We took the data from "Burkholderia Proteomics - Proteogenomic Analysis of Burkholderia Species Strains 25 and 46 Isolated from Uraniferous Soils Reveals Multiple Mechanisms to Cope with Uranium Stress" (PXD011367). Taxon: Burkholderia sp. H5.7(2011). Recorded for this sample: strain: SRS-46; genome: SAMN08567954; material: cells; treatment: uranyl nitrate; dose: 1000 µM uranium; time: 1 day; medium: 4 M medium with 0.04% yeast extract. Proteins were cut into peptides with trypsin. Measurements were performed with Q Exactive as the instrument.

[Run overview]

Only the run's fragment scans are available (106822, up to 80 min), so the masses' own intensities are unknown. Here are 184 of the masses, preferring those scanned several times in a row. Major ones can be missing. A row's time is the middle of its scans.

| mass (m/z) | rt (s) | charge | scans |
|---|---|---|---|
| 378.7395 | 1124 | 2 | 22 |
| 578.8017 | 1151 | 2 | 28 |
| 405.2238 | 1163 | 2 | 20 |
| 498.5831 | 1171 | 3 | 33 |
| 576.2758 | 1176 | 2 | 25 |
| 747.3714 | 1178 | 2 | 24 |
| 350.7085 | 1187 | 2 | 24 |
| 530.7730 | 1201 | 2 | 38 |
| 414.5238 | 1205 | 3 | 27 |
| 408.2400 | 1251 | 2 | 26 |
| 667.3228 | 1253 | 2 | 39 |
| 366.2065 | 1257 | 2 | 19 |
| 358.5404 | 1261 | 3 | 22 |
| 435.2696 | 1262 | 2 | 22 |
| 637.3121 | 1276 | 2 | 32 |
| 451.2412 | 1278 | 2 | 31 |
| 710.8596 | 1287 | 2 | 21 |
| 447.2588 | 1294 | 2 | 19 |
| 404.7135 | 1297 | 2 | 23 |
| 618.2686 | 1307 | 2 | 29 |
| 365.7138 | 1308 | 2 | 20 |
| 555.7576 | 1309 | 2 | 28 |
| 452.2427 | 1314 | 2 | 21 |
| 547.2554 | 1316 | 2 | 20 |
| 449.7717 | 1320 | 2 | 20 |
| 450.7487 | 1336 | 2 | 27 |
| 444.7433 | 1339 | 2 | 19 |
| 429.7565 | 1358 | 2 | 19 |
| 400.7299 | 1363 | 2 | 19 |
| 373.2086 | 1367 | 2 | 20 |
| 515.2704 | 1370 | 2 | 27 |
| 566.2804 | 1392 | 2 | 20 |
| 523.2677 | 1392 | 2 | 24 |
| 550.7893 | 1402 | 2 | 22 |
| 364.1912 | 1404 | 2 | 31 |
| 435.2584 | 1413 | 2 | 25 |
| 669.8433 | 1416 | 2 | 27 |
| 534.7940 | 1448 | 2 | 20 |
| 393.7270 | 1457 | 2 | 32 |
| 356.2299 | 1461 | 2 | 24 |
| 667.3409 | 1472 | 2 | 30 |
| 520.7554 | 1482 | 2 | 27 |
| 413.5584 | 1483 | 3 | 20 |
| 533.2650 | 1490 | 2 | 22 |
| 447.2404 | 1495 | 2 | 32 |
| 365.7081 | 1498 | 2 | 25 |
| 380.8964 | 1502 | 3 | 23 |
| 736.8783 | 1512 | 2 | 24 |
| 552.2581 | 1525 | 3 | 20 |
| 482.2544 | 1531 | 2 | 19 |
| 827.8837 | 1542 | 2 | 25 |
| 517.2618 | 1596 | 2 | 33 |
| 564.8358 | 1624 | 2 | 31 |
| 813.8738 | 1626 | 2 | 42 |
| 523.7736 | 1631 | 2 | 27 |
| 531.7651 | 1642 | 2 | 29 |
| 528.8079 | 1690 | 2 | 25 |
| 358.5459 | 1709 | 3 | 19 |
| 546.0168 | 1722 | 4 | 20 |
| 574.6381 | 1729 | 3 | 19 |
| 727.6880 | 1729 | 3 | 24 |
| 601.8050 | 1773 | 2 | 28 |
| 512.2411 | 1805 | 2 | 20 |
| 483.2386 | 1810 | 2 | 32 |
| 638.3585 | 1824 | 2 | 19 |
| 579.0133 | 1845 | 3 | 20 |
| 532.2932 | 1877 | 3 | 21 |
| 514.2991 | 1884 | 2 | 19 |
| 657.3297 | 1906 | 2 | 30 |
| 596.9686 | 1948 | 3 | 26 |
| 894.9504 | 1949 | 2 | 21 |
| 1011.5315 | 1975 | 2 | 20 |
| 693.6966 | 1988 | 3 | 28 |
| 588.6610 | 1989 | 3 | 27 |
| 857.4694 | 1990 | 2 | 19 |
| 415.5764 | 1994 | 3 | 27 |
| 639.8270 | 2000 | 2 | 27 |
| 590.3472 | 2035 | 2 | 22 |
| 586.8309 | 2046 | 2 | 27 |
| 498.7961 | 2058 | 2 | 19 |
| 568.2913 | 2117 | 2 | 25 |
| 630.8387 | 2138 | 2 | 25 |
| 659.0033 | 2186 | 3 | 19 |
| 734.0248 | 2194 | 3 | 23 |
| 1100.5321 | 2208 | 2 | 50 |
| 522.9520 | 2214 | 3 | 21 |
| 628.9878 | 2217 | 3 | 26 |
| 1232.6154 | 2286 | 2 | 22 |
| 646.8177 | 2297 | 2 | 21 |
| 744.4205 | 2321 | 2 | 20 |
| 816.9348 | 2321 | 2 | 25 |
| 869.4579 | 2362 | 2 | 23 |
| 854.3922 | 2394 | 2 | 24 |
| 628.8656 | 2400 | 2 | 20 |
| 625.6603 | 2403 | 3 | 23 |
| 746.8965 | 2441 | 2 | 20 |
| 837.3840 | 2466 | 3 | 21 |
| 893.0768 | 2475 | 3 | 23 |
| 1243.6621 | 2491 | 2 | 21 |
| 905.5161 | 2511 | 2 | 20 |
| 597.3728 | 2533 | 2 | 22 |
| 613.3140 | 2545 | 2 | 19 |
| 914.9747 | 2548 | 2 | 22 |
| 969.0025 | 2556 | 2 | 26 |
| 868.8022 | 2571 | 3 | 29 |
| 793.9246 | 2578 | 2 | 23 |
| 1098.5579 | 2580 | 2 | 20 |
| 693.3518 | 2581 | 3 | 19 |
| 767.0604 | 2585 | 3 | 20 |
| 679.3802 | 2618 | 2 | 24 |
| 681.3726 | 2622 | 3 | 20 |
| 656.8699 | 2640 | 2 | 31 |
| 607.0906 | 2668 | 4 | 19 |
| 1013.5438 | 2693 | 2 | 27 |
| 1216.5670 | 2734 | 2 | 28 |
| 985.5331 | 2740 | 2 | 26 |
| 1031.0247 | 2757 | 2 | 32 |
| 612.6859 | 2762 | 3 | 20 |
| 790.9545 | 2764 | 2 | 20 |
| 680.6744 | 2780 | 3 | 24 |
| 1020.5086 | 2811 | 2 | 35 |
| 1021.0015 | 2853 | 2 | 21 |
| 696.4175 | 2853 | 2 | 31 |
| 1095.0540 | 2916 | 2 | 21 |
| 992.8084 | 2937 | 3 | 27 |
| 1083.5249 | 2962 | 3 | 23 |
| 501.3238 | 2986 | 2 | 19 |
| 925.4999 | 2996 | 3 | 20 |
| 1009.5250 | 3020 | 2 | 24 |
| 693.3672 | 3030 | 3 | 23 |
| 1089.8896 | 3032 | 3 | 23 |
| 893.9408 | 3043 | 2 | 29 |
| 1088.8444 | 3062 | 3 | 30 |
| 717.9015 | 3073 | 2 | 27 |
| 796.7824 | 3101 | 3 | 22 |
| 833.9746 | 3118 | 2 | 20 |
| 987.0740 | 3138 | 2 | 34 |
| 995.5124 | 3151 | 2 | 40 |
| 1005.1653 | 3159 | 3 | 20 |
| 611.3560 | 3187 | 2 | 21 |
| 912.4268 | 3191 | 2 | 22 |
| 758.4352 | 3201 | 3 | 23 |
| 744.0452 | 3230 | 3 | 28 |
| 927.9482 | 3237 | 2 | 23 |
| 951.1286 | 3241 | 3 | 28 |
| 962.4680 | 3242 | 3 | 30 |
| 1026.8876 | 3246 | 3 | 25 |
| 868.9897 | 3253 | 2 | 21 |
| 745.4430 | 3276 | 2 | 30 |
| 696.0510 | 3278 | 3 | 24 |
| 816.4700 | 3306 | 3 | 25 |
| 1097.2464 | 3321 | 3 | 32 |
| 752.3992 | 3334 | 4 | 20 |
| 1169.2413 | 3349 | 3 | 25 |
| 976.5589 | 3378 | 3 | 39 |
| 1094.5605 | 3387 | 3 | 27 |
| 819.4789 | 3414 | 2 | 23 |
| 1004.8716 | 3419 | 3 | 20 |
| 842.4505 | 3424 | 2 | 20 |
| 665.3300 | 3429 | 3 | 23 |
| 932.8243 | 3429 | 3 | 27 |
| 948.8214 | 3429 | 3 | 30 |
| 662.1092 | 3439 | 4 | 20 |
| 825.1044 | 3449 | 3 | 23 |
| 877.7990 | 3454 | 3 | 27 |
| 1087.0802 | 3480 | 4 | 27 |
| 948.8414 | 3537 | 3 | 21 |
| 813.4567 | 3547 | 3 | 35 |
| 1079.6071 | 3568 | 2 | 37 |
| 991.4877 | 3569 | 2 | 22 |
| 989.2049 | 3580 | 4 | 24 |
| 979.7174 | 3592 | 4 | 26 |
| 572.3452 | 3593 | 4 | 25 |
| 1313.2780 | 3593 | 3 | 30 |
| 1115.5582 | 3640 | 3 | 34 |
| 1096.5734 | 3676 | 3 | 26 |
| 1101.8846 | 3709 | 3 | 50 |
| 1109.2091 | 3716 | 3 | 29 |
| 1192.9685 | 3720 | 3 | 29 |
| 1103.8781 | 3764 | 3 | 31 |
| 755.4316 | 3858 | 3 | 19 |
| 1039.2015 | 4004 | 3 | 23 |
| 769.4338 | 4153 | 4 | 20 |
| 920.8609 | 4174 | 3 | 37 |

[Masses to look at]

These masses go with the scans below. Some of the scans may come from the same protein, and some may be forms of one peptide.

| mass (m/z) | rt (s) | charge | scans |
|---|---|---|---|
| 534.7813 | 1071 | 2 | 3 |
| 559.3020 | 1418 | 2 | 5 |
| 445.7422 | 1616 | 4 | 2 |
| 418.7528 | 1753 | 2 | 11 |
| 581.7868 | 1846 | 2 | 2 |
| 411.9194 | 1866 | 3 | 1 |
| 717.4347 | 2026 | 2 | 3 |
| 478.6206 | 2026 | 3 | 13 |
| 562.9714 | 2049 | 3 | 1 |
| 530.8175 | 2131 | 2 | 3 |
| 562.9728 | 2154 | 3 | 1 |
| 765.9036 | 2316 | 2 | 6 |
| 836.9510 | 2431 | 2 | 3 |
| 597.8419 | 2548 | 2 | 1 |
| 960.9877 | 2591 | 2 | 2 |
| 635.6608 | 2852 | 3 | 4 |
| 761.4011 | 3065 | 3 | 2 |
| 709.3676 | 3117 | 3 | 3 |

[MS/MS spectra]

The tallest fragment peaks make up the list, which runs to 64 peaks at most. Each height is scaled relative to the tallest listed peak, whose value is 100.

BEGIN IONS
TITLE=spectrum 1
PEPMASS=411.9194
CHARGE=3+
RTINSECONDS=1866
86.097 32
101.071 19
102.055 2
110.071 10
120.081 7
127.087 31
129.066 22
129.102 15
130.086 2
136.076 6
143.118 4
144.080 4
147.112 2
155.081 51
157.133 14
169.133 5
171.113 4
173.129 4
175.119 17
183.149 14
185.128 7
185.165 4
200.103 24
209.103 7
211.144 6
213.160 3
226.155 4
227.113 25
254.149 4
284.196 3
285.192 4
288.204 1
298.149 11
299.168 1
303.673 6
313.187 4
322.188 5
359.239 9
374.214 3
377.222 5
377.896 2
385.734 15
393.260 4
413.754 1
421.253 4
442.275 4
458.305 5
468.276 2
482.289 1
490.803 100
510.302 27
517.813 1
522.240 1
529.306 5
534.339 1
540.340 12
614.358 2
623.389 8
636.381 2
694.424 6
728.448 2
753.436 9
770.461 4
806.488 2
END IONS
Annotation:
mz,ion
175.119,y1 +R
770.461,y6
385.734,y6++
442.275,y7++ +L
490.803,y8++ +P
540.340,y9++ +V
155.081,b2 +GP
254.149,b3 +V
753.436,y6-NH3
377.222,y6-NH3++
482.289,y8-NH3++
127.087,a2
226.155,a3
183.149,int. PL-CO
211.144,int. PL
86.097,immonium L/I
101.071,immonium Q
Top hit: GPVPLPTRIQR (confidence 99%)

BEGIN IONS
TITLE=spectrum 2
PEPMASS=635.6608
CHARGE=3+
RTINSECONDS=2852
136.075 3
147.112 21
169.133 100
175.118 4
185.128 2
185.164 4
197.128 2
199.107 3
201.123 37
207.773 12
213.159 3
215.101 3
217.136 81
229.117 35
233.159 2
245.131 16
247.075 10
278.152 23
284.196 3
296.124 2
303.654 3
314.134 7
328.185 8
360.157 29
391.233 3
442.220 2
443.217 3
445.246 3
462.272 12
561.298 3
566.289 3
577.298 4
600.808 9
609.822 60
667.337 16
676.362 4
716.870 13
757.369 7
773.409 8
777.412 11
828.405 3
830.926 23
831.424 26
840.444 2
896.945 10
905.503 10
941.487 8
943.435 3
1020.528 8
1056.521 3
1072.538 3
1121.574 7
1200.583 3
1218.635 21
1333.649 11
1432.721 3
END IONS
Annotation:
mz,ion
147.112,y1 +K
278.152,y2 +M
391.233,y3 +L
462.272,y4 +A
577.298,y5 +D
676.362,y6 +V
777.412,y7 +T
905.503,y8 +K
1020.528,y9 +D
1121.574,y10 +T
561.298,y10++
1218.635,y11 +P
609.822,y11++
1333.649,y12 +D
667.337,y12++
1432.721,y13 +V
716.870,y13++
773.409,y14++ +I
830.926,y15++ +D
245.131,b2 +LM
360.157,b3 +D
445.246,y4-NH3
600.808,y11-H2O++
217.136,a2
185.128,int. AL
185.164,int. IV-CO
199.107,int. PT
201.123,int. TV
213.159,int. IV
215.101,int. VD
229.117,int. DI
247.075,int. MD
296.124,int. DPT-H2O
314.134,int. DPT
328.185,int. DIV
831.424,y15++ M+1
Top hit: LMDIVDPTDKTVDALMK (confidence 99%)

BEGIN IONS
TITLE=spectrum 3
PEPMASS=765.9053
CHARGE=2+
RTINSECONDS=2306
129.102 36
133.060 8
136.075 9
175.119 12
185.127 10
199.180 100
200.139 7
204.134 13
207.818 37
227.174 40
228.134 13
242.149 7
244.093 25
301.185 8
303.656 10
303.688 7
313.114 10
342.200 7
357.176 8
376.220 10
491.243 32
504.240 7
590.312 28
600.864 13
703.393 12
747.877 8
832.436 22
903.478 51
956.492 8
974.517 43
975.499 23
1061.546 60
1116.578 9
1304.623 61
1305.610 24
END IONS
Annotation: -
Top hit: unknown

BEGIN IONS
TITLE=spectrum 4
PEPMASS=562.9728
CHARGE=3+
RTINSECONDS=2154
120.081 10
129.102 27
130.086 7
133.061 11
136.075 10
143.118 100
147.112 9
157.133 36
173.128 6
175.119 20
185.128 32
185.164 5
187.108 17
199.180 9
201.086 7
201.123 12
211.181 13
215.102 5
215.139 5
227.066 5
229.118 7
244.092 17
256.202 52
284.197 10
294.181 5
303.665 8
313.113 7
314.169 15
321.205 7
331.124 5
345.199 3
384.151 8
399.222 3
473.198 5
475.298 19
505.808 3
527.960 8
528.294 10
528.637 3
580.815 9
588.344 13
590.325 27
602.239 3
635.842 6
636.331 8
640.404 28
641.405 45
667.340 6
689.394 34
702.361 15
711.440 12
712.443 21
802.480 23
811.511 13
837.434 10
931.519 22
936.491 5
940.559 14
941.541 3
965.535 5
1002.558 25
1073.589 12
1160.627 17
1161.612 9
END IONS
Annotation:
mz,ion
175.119,y1 +R
475.298,y4 +TAK
590.325,y5 +D
689.394,y6 +V
345.199,y6++
802.480,y7 +I
931.519,y8 +E
1002.558,y9 +A
1073.589,y10 +A
1160.627,y11 +S
580.815,y11++
702.361,y13++ +DQ
284.197,b2 +[+57.0215]-LI
399.222,b3 +D
528.294,y10-H2O++
635.842,y12-H2O++
636.331,y12-NH3++
667.340,b6-H2O
143.118,a1
256.202,a2
187.108,int. VD-CO
201.086,int. AE
201.123,int. ID-CO
215.102,int. VD
229.118,int. ID
244.092,int. DQ
313.113,int. DQS-H2O
314.169,int. AEI
331.124,int. DQS
Top hit: [+57.0215]-LIDQSAAEIVDTAKR (confidence 65%)

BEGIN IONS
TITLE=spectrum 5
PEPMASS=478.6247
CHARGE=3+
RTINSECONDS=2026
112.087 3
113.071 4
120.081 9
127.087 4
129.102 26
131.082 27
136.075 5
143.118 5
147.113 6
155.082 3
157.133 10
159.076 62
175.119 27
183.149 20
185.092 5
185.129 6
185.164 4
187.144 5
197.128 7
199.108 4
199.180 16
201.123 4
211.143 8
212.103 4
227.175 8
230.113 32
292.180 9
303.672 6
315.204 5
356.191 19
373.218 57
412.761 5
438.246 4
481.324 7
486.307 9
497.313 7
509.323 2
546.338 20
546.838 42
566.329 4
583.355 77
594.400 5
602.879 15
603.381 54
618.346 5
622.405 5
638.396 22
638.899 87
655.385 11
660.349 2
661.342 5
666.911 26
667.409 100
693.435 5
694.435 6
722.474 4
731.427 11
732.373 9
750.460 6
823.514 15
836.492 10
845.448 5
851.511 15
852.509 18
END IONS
Annotation:
mz,ion
175.119,y1 +R
373.218,y3 +PT
486.307,y4 +L
583.355,y5 +P
292.180,y5++
836.492,y8 +GPV
546.338,y10++ +VR
602.879,y11++ +I
638.396,y12++ +A
666.911,y13++ +G
159.076,b2 +TG
230.113,b3 +A
655.385,b7
851.511,b9 +PV
356.191,y3-NH3
566.329,y5-NH3
212.103,b3-H2O
131.082,a2
823.514,a9
127.087,int. GP-CO
155.082,int. GP
157.133,int. AI-CO
183.149,int. PL-CO
185.129,int. AI
197.128,int. PV
199.108,int. PT
211.143,int. PL
112.087,immonium R-NH3
Top hit: TGAIVRGPVPLPTR (confidence 99%)

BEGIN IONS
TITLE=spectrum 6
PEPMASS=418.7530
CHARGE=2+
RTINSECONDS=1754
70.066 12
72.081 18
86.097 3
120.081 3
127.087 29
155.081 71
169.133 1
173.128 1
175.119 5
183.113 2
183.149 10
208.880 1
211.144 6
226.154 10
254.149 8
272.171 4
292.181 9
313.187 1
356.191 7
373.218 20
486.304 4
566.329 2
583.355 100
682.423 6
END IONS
Compared with scan 1, this peptide measures about 397.24 Da lighter. The peaks in common include that scan's b2, b3 and y1. Shifted by that mass, divided by the ion's charge: scan 1's y6 to 373.218 (y3 here), y8++ to 292.181 (y5++ here).
Annotation:
mz,ion
175.119,y1 +R
373.218,y3 +PT
486.304,y4 +L
583.355,y5 +P
292.181,y5++
682.423,y6 +V
155.081,b2 +GP
254.149,b3 +V
356.191,y3-NH3
566.329,y5-NH3
127.087,a2
226.154,a3
183.149,int. PL-CO
211.144,int. PL
70.066,immonium P
72.081,immonium V
86.097,immonium L/I
Top hit: GPVPLPTR (confidence 99%)

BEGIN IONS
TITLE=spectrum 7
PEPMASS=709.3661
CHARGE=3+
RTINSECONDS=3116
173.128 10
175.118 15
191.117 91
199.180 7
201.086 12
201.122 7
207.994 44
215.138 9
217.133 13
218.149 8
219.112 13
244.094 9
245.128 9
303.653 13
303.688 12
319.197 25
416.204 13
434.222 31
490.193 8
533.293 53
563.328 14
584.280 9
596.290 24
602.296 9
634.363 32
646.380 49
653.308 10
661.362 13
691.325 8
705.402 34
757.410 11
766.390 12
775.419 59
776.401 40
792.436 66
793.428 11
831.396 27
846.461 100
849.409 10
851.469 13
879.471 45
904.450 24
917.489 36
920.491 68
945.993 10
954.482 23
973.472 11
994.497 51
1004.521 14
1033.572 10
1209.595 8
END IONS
Annotation:
mz,ion
218.149,y2 +AK
319.197,y3 +T
434.222,y4 +D
533.293,y5 +V
646.380,y6 +I
775.419,y7 +E
846.461,y8 +A
917.489,y9 +A
1004.521,y10 +S
954.482,y17++
219.112,b2 +AF
653.308,b5 +DYR
766.390,b6 +L
879.471,b7 +I
994.497,b8 +D
1209.595,b10 +QS
904.450,b16++
201.122,y2-NH3
757.410,y7-H2O
945.993,y17-NH3++
596.290,b10-H2O++
191.117,a2
201.086,int. AE
244.094,int. DQ
Top hit: AFDYRLIDQSAAEIVDTAK (confidence 99%)

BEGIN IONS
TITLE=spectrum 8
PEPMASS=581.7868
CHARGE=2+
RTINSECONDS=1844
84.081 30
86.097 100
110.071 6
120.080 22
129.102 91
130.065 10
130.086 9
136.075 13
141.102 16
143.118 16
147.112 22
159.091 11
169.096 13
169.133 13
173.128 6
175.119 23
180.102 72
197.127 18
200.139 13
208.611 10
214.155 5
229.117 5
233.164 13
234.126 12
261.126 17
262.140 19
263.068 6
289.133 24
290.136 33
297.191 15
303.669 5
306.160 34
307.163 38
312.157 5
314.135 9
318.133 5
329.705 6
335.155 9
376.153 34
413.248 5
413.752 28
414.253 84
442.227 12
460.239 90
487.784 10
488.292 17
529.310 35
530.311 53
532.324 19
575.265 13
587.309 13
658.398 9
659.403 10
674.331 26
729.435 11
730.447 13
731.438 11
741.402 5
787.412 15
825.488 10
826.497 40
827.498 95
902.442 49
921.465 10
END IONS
Annotation:
mz,ion
147.112,y1 +K
262.140,y2 +D
460.239,y4 +PT
575.265,y5 +D
674.331,y6 +V
787.412,y7 +I
902.442,y8 +D
261.126,b2 +LM[+15.9949]
376.153,b3 +D
129.102,y1-H2O
130.086,y1-NH3
442.227,y4-H2O
197.127,b2-CH4SO
314.135,int. DPT
84.081,immonium K-NH3
86.097,immonium L/I
Top hit: LM[+15.9949]DIVDPTDK (confidence 99%)

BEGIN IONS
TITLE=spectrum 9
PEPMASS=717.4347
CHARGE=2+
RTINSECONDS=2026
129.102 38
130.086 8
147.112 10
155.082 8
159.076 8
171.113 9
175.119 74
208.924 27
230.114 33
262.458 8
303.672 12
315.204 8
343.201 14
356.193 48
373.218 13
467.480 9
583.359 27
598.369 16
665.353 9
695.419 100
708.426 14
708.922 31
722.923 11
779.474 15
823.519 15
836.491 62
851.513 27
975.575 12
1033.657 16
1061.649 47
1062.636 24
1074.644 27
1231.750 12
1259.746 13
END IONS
The same neutral mass as scan 5, in a different charge state and at about the same time. Recurring here: that scan's b2, b3, b9, y1, y3, y5 and y8.
Annotation:
mz,ion
175.119,y1 +R
373.218,y3 +PT
583.359,y5 +PL
779.474,y7 +PV
836.491,y8 +G
159.076,b2 +TG
230.114,b3 +A
343.201,b4 +I
598.369,b6 +VR
851.513,b9 +GPV
1061.649,b11 +PL
1259.746,b13 +PT
356.193,y3-NH3
975.575,y9-NH3
1074.644,y10-NH3
315.204,a4
823.519,a9
1033.657,a11
1231.750,a13
708.426,parent-H2O++
708.922,parent-NH3++
155.082,int. GP
Top hit: TGAIVRGPVPLPTR (confidence 99%)

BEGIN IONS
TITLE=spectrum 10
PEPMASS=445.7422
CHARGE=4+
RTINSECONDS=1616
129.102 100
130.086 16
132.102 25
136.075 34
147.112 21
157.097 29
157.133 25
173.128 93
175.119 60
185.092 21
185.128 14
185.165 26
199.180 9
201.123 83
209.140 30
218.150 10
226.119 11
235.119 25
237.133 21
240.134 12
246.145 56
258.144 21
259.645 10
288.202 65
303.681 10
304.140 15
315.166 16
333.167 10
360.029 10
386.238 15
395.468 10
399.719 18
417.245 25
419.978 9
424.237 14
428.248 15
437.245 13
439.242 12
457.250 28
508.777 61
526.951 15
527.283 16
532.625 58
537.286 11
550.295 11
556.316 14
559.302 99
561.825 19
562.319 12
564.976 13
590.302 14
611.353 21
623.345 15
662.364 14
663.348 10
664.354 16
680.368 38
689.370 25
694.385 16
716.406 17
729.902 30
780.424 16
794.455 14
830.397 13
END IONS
Annotation:
mz,ion
175.119,y1 +R
288.202,y2 +I
417.245,y3 +E
508.777,y8++
559.302,y9++ +T
623.345,y10++ +K
680.368,y11++ +N
729.902,y12++ +V
532.625,y13+++ +H
399.719,y13++++
564.976,y14+++ +P
185.092,b2 +SP
550.295,y9-H2O++
304.140,b3-H2O
157.097,a2
Top hit: SPHVNKTSRDQLEIR (confidence 99%)

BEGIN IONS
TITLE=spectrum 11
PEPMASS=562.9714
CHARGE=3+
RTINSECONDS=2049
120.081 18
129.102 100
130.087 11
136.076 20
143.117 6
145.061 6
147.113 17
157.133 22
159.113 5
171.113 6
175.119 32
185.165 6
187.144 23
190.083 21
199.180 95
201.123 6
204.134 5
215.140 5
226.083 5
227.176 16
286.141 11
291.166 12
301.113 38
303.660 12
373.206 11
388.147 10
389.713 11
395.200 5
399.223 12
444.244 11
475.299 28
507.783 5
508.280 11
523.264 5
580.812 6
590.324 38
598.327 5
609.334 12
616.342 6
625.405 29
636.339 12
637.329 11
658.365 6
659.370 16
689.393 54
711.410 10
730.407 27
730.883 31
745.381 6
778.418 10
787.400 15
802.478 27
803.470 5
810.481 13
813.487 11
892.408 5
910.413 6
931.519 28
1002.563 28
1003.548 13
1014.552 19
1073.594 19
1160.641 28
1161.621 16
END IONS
Annotation:
mz,ion
175.119,y1 +R
475.299,y4 +TAK
590.324,y5 +D
689.393,y6 +V
802.478,y7 +I
931.519,y8 +E
1002.563,y9 +A
1073.594,y10 +A
580.812,y11++ +S
227.176,b2 +LI
399.223,b3 +D[+57.0215]
636.339,y12-NH3++
199.180,a2
286.141,int. ID[+57.0215]
301.113,int. D[+57.0215]Q
388.147,int. D[+57.0215]QS
Top hit: LID[+57.0215]QSAAEIVDTAKR (confidence 85%)

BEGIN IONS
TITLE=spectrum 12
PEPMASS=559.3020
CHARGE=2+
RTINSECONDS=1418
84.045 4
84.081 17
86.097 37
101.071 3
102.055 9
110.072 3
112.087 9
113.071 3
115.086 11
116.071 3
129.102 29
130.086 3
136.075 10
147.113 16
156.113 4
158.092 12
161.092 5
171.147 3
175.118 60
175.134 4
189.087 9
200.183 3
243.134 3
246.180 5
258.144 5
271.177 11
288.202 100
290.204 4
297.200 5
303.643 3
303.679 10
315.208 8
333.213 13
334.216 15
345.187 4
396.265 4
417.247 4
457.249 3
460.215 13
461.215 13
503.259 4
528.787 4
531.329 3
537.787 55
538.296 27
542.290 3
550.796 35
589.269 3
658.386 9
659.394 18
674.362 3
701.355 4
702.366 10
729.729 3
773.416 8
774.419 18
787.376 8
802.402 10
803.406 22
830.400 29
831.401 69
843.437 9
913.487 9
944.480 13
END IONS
Compared with scan 10, this peptide measures about 662.35 Da lighter. The peaks in common include that scan's y1, y2 and y3.
Annotation:
mz,ion
175.118,y1 +R
288.202,y2 +I
417.247,y3 +E
658.386,y5 +QL
773.416,y6 +D
189.087,b2 +TS
345.187,b3 +R
460.215,b4 +D
701.355,b6 +QL
830.400,b7 +E
158.092,y1-NH3
271.177,y2-NH3
161.092,a2
802.402,a7
84.045,immonium E-H2O
86.097,immonium L/I
101.071,immonium Q
102.055,immonium E
112.087,immonium R-NH3
Top hit: TSRDQLEIR (confidence 99%)

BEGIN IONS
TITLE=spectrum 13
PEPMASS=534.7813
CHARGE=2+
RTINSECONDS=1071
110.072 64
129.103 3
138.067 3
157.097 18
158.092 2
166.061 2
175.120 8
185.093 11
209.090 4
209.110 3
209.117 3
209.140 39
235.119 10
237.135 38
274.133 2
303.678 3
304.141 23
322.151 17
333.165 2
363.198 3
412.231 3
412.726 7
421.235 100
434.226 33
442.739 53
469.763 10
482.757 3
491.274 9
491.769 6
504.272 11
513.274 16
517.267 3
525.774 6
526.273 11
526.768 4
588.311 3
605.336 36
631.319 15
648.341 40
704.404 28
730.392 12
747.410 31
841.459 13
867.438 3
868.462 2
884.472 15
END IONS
Annotation:
mz,ion
175.120,y1 +R
363.198,y3 +TS
648.341,y5 +NK[+43.0058]
747.410,y6 +V
884.472,y7 +H
442.739,y7++
185.093,b2 +SP
322.151,b3 +H
158.092,y1-NH3
517.267,y4-NH3
631.319,y5-NH3
730.392,y6-NH3
867.438,y7-NH3
434.226,y7-NH3++
482.757,y8-NH3++
304.141,b3-H2O
157.097,a2
525.774,parent-H2O++
526.273,parent-NH3++
209.140,int. HV-CO
235.119,int. PH
237.135,int. HV
110.072,immonium H
Top hit: SPHVNK[+43.0058]TSR (confidence 85%)

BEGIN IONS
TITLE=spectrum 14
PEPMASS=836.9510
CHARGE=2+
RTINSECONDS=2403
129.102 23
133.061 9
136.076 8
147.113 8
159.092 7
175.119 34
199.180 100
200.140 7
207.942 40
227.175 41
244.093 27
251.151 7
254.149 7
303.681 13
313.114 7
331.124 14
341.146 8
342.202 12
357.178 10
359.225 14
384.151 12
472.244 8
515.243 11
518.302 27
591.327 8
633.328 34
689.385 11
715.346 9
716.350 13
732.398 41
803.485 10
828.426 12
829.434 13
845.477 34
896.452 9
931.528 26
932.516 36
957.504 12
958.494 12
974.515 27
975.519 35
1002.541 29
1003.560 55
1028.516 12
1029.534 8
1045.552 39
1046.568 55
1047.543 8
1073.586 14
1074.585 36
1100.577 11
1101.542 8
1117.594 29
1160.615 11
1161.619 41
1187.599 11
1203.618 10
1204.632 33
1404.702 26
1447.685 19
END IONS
Annotation:
mz,ion
175.119,y1 +R
518.302,y4 +TAK[+43.0058]
633.328,y5 +D
732.398,y6 +V
845.477,y7 +I
974.515,y8 +E
1045.552,y9 +A
1203.618,y11 +SA
227.175,b2 +LI
342.202,b3 +D
957.504,y8-NH3
715.346,y13-NH3++
199.180,a2
313.114,int. DQS-H2O
331.124,int. DQS
357.178,int. IDQ
Top hit: LIDQSAAEIVDTAK[+43.0058]R (confidence 90%)

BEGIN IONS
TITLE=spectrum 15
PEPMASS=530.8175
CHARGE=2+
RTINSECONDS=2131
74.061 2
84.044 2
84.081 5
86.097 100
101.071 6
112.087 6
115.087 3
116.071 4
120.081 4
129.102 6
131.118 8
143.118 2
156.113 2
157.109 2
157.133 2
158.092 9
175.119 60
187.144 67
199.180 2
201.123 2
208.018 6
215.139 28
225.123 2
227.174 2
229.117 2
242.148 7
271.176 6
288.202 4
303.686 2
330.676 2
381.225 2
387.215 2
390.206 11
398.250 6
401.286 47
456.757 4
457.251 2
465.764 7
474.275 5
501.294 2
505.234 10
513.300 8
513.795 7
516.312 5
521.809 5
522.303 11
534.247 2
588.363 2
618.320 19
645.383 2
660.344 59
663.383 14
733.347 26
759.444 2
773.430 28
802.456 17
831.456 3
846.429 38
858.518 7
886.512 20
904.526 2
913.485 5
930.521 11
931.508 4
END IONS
Annotation:
mz,ion
175.119,y1 +R
288.202,y2 +L
401.286,y3 +I
516.312,y4 +D
663.383,y5 +F
474.275,y7++ +QR
242.148,b2 +IQ
398.250,b3 +R
660.344,b5 +FD
330.676,b5++
773.430,b6 +I
387.215,b6++
886.512,b7 +L
157.109,y1-H2O
158.092,y1-NH3
271.176,y2-NH3
802.456,y6-NH3
930.521,y7-NH3
465.764,y7-NH3++
225.123,b2-NH3
381.225,b3-NH3
858.518,a7
521.809,parent-H2O++
522.303,parent-NH3++
199.180,int. IL-CO
201.123,int. DI-CO
227.174,int. IL
229.117,int. DI
84.044,immonium Q-NH3
86.097,immonium L/I
101.071,immonium Q
112.087,immonium R-NH3
120.081,immonium F
Top hit: IQRFDILR (confidence 99%)
Likely co-fragmented peptide: TLLDIDNTR [z=2] - b2 215.139, y3 390.206, y4 505.234, y5 618.320, y6 733.347, y7 846.429

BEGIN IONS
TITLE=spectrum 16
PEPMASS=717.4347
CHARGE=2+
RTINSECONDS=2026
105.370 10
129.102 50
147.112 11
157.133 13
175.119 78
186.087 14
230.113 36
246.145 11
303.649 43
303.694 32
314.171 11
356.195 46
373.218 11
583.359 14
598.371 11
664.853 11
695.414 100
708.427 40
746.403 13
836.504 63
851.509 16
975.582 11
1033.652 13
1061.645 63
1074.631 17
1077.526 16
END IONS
Same precursor as scan 9 and at about the same time. The peaks in common include scan 9's b3, b6, b9, b11, y1, y3, y5 and y8.
Annotation:
mz,ion
175.119,y1 +R
373.218,y3 +PT
583.359,y5 +PL
836.504,y8 +GPV
230.113,b3 +TGA
598.371,b6 +IVR
851.509,b9 +GPV
1061.645,b11 +PL
356.195,y3-NH3
975.582,y9-NH3
1074.631,y10-NH3
1033.652,a11
708.427,parent-H2O++
Top hit: TGAIVRGPVPLPTR (confidence 90%)

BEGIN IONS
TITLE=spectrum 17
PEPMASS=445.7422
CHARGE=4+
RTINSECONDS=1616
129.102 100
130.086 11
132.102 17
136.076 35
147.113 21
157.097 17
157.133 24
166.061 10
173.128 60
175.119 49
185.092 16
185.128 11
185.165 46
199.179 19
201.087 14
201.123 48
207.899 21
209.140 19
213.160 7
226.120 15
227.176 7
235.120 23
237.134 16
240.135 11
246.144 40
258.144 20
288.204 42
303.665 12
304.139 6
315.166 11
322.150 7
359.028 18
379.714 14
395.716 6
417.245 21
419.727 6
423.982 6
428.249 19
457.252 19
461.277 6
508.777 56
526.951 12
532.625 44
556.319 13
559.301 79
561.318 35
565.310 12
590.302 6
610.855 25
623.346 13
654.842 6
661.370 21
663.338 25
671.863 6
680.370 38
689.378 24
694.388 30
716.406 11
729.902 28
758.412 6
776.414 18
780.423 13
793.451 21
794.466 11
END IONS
Same precursor as scan 10 and at about the same time. Shared peaks include scan 10's y2, y3, y8++, y9++, y10++, y11++, y12++ and y13+++.
Annotation:
mz,ion
175.119,y1 +R
288.204,y2 +I
417.245,y3 +E
508.777,y8++
559.301,y9++ +T
623.346,y10++ +K
680.370,y11++ +N
729.902,y12++ +V
532.625,y13+++ +H
423.982,y14++++ +P
185.092,b2 +SP
322.150,b3 +H
671.863,y11-NH3++
304.139,b3-H2O
157.097,a2
Top hit: SPHVNKTSRDQLEIR (confidence 99%)

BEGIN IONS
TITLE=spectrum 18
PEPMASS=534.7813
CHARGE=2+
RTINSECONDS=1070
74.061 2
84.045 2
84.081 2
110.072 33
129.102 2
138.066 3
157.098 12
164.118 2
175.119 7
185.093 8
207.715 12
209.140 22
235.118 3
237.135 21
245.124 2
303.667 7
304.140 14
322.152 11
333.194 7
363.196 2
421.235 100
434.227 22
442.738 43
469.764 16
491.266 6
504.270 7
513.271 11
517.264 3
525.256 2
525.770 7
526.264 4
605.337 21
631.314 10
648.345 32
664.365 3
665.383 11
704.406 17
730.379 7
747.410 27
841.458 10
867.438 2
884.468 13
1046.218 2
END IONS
The same precursor as scan 13 and at about the same time. Recurring here: scan 13's b2, b3, y1, y3, y5, y6, y7 and y7++.
Annotation:
mz,ion
175.119,y1 +R
363.196,y3 +TS
648.345,y5 +NK[+43.0058]
747.410,y6 +V
884.468,y7 +H
442.738,y7++
491.266,y8++ +P
185.093,b2 +SP
322.152,b3 +H
245.124,y2-NH3
631.314,y5-NH3
730.379,y6-NH3
867.438,y7-NH3
434.227,y7-NH3++
304.140,b3-H2O
157.098,a2
525.770,parent-H2O++
526.264,parent-NH3++
209.140,int. HV-CO
235.118,int. PH
237.135,int. HV
74.061,immonium T
110.072,immonium H
Top hit: SPHVNK[+43.0058]TSR (confidence 85%)

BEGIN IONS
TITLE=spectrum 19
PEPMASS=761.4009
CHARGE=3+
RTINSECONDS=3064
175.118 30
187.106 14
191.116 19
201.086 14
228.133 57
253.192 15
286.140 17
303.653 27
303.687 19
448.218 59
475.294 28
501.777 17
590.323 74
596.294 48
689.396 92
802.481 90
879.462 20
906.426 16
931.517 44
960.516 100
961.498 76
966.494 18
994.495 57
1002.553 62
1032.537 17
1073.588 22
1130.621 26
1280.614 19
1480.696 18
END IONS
Compared with scan 7, the neutral mass is about 156.10 Da heavier. The peaks in common include scan 7's b7 and b8. Shifted by that mass: that scan's y3 to 475.294 (y4 here), y4 to 590.323 (y5 here), y5 to 689.396 (y6 here), y6 to 802.481 (y7 here), y7 to 931.517 (y8 here).
Annotation:
mz,ion
175.118,y1 +R
475.294,y4 +TAK
590.323,y5 +D
689.396,y6 +V
802.481,y7 +I
931.517,y8 +E
1002.553,y9 +A
501.777,y9++
1073.588,y10 +A
1032.537,y18++
879.462,b7
994.495,b8 +D
1280.614,b11 +QSA
1480.696,b13 +AE
966.494,y17-NH3++
596.294,b10-H2O++
191.116,a2
201.086,int. AE
Top hit: AFDYRLIDQSAAEIVDTAKR (confidence 99%)

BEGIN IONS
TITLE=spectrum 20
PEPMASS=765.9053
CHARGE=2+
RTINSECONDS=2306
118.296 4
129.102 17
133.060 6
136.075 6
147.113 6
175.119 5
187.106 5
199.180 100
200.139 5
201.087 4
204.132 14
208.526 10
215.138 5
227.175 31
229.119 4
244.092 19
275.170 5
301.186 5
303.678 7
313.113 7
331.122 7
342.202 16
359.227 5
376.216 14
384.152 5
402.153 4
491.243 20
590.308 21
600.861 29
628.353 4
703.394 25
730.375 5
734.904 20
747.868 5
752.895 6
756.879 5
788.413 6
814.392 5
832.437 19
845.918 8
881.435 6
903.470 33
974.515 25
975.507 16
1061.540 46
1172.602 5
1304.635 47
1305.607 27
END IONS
Annotation: -
Top hit: unassigned

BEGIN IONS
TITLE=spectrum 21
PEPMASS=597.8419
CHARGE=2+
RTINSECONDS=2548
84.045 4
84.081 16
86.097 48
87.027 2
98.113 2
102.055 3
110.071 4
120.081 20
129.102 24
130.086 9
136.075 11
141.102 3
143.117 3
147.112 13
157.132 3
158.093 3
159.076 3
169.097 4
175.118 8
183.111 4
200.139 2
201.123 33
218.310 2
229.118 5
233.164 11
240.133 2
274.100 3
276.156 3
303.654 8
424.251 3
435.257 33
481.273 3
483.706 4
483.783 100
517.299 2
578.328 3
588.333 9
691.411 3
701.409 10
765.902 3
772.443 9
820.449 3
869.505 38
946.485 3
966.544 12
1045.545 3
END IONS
Annotation: -
Top hit: no peptide assigned

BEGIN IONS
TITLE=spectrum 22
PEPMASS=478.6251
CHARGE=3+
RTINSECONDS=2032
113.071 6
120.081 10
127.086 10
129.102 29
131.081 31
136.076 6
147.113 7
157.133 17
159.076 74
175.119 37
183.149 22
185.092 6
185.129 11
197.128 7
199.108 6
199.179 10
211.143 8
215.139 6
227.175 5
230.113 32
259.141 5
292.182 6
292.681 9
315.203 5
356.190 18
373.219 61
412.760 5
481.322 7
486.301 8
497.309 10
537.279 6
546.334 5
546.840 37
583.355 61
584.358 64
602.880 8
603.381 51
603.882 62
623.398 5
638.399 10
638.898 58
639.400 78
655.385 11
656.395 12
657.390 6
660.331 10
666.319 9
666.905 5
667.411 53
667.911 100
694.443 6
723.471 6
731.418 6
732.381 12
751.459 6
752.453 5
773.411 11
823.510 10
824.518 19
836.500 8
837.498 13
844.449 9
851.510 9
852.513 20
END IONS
The same precursor as scan 5 and at about the same time. Shared peaks include that scan's y4, y5, y5++, y8, y10++, y11++, y12++ and y13++.
Annotation:
mz,ion
175.119,y1 +R
373.219,y3 +PT
486.301,y4 +L
583.355,y5 +P
292.182,y5++
836.500,y8 +GPV
546.334,y10++ +VR
602.880,y11++ +I
638.399,y12++ +A
666.905,y13++ +G
159.076,b2 +TG
230.113,b3 +A
655.385,b7
851.510,b9 +PV
259.141,y2-NH3
356.190,y3-NH3
131.081,a2
823.510,a9
Top hit: TGAIVRGPVPLPTR (confidence 99%)

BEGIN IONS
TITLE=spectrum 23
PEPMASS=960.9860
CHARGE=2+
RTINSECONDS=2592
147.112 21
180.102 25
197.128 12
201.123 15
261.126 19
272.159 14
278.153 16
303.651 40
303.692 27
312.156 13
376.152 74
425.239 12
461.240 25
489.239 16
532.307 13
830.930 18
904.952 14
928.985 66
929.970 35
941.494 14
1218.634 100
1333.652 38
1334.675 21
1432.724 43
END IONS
Relative to scan 2, this peptide measures about 16.00 Da heavier. The peaks in common include that scan's y1, y2, y11, y12, y13 and y15++. Moved by the same mass: that scan's b2 to 261.126, b3 to 376.152.
Annotation:
mz,ion
147.112,y1 +K
278.153,y2 +M
1218.634,y11
1333.652,y12 +D
1432.724,y13 +V
830.930,y15++ +DI
261.126,b2 +LM[+15.9949]
376.152,b3 +D
489.239,b4 +I
197.128,b2-CH4SO
312.156,b3-CH4SO
425.239,b4-CH4SO
461.240,a4
928.985,parent-CH4SO++
201.123,int. TV
Top hit: LM[+15.9949]DIVDPTDKTVDALMK (confidence 90%)

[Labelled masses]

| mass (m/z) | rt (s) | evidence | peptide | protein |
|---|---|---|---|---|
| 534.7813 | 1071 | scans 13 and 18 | SPHVNK[+43.0058]TSR | rpsJ |
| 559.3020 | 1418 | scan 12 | TSRDQLEIR | rpsJ |
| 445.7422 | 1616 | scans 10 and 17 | SPHVNKTSRDQLEIR | rpsJ |
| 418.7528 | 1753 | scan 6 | GPVPLPTR | rpsJ |
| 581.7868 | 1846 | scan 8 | LM[+15.9949]DIVDPTDK | rpsJ |
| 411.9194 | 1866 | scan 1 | GPVPLPTRIQR | rpsJ |
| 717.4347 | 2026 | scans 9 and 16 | TGAIVRGPVPLPTR | rpsJ |
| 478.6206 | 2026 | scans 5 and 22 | TGAIVRGPVPLPTR | rpsJ |
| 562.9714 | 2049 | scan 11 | LID[+57.0215]QSAAEIVDTAKR | rpsJ |
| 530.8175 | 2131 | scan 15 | IQRFDILR | rpsJ |
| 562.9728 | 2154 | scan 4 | [+57.0215]-LIDQSAAEIVDTAKR (uncertain) | rpsJ, if the peptide is right |
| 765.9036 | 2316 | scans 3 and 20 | unlabelled | - |
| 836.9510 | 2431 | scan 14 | LIDQSAAEIVDTAK[+43.0058]R | rpsJ |
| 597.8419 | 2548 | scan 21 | unlabelled | - |
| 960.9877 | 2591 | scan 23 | LM[+15.9949]DIVDPTDKTVDALMK | rpsJ |
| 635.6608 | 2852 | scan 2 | LMDIVDPTDKTVDALMK | rpsJ |
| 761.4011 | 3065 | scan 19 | AFDYRLIDQSAAEIVDTAKR | rpsJ |
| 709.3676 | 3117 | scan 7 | AFDYRLIDQSAAEIVDTAK | rpsJ |

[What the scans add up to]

- Scans 1, 2, 5, 6, 7, 8, 9, 10, 11, 12, 13, 14, 15, 16, 17, 18, 19, 22 and 23: 12 peptides of Small ribosomal subunit protein uS10 (rpsJ, A0A081V0Y7, Burkholderia cepacia). These scans cover residues 12-68 and 73-89 of its 103 residues. Scan 4 may belong here too.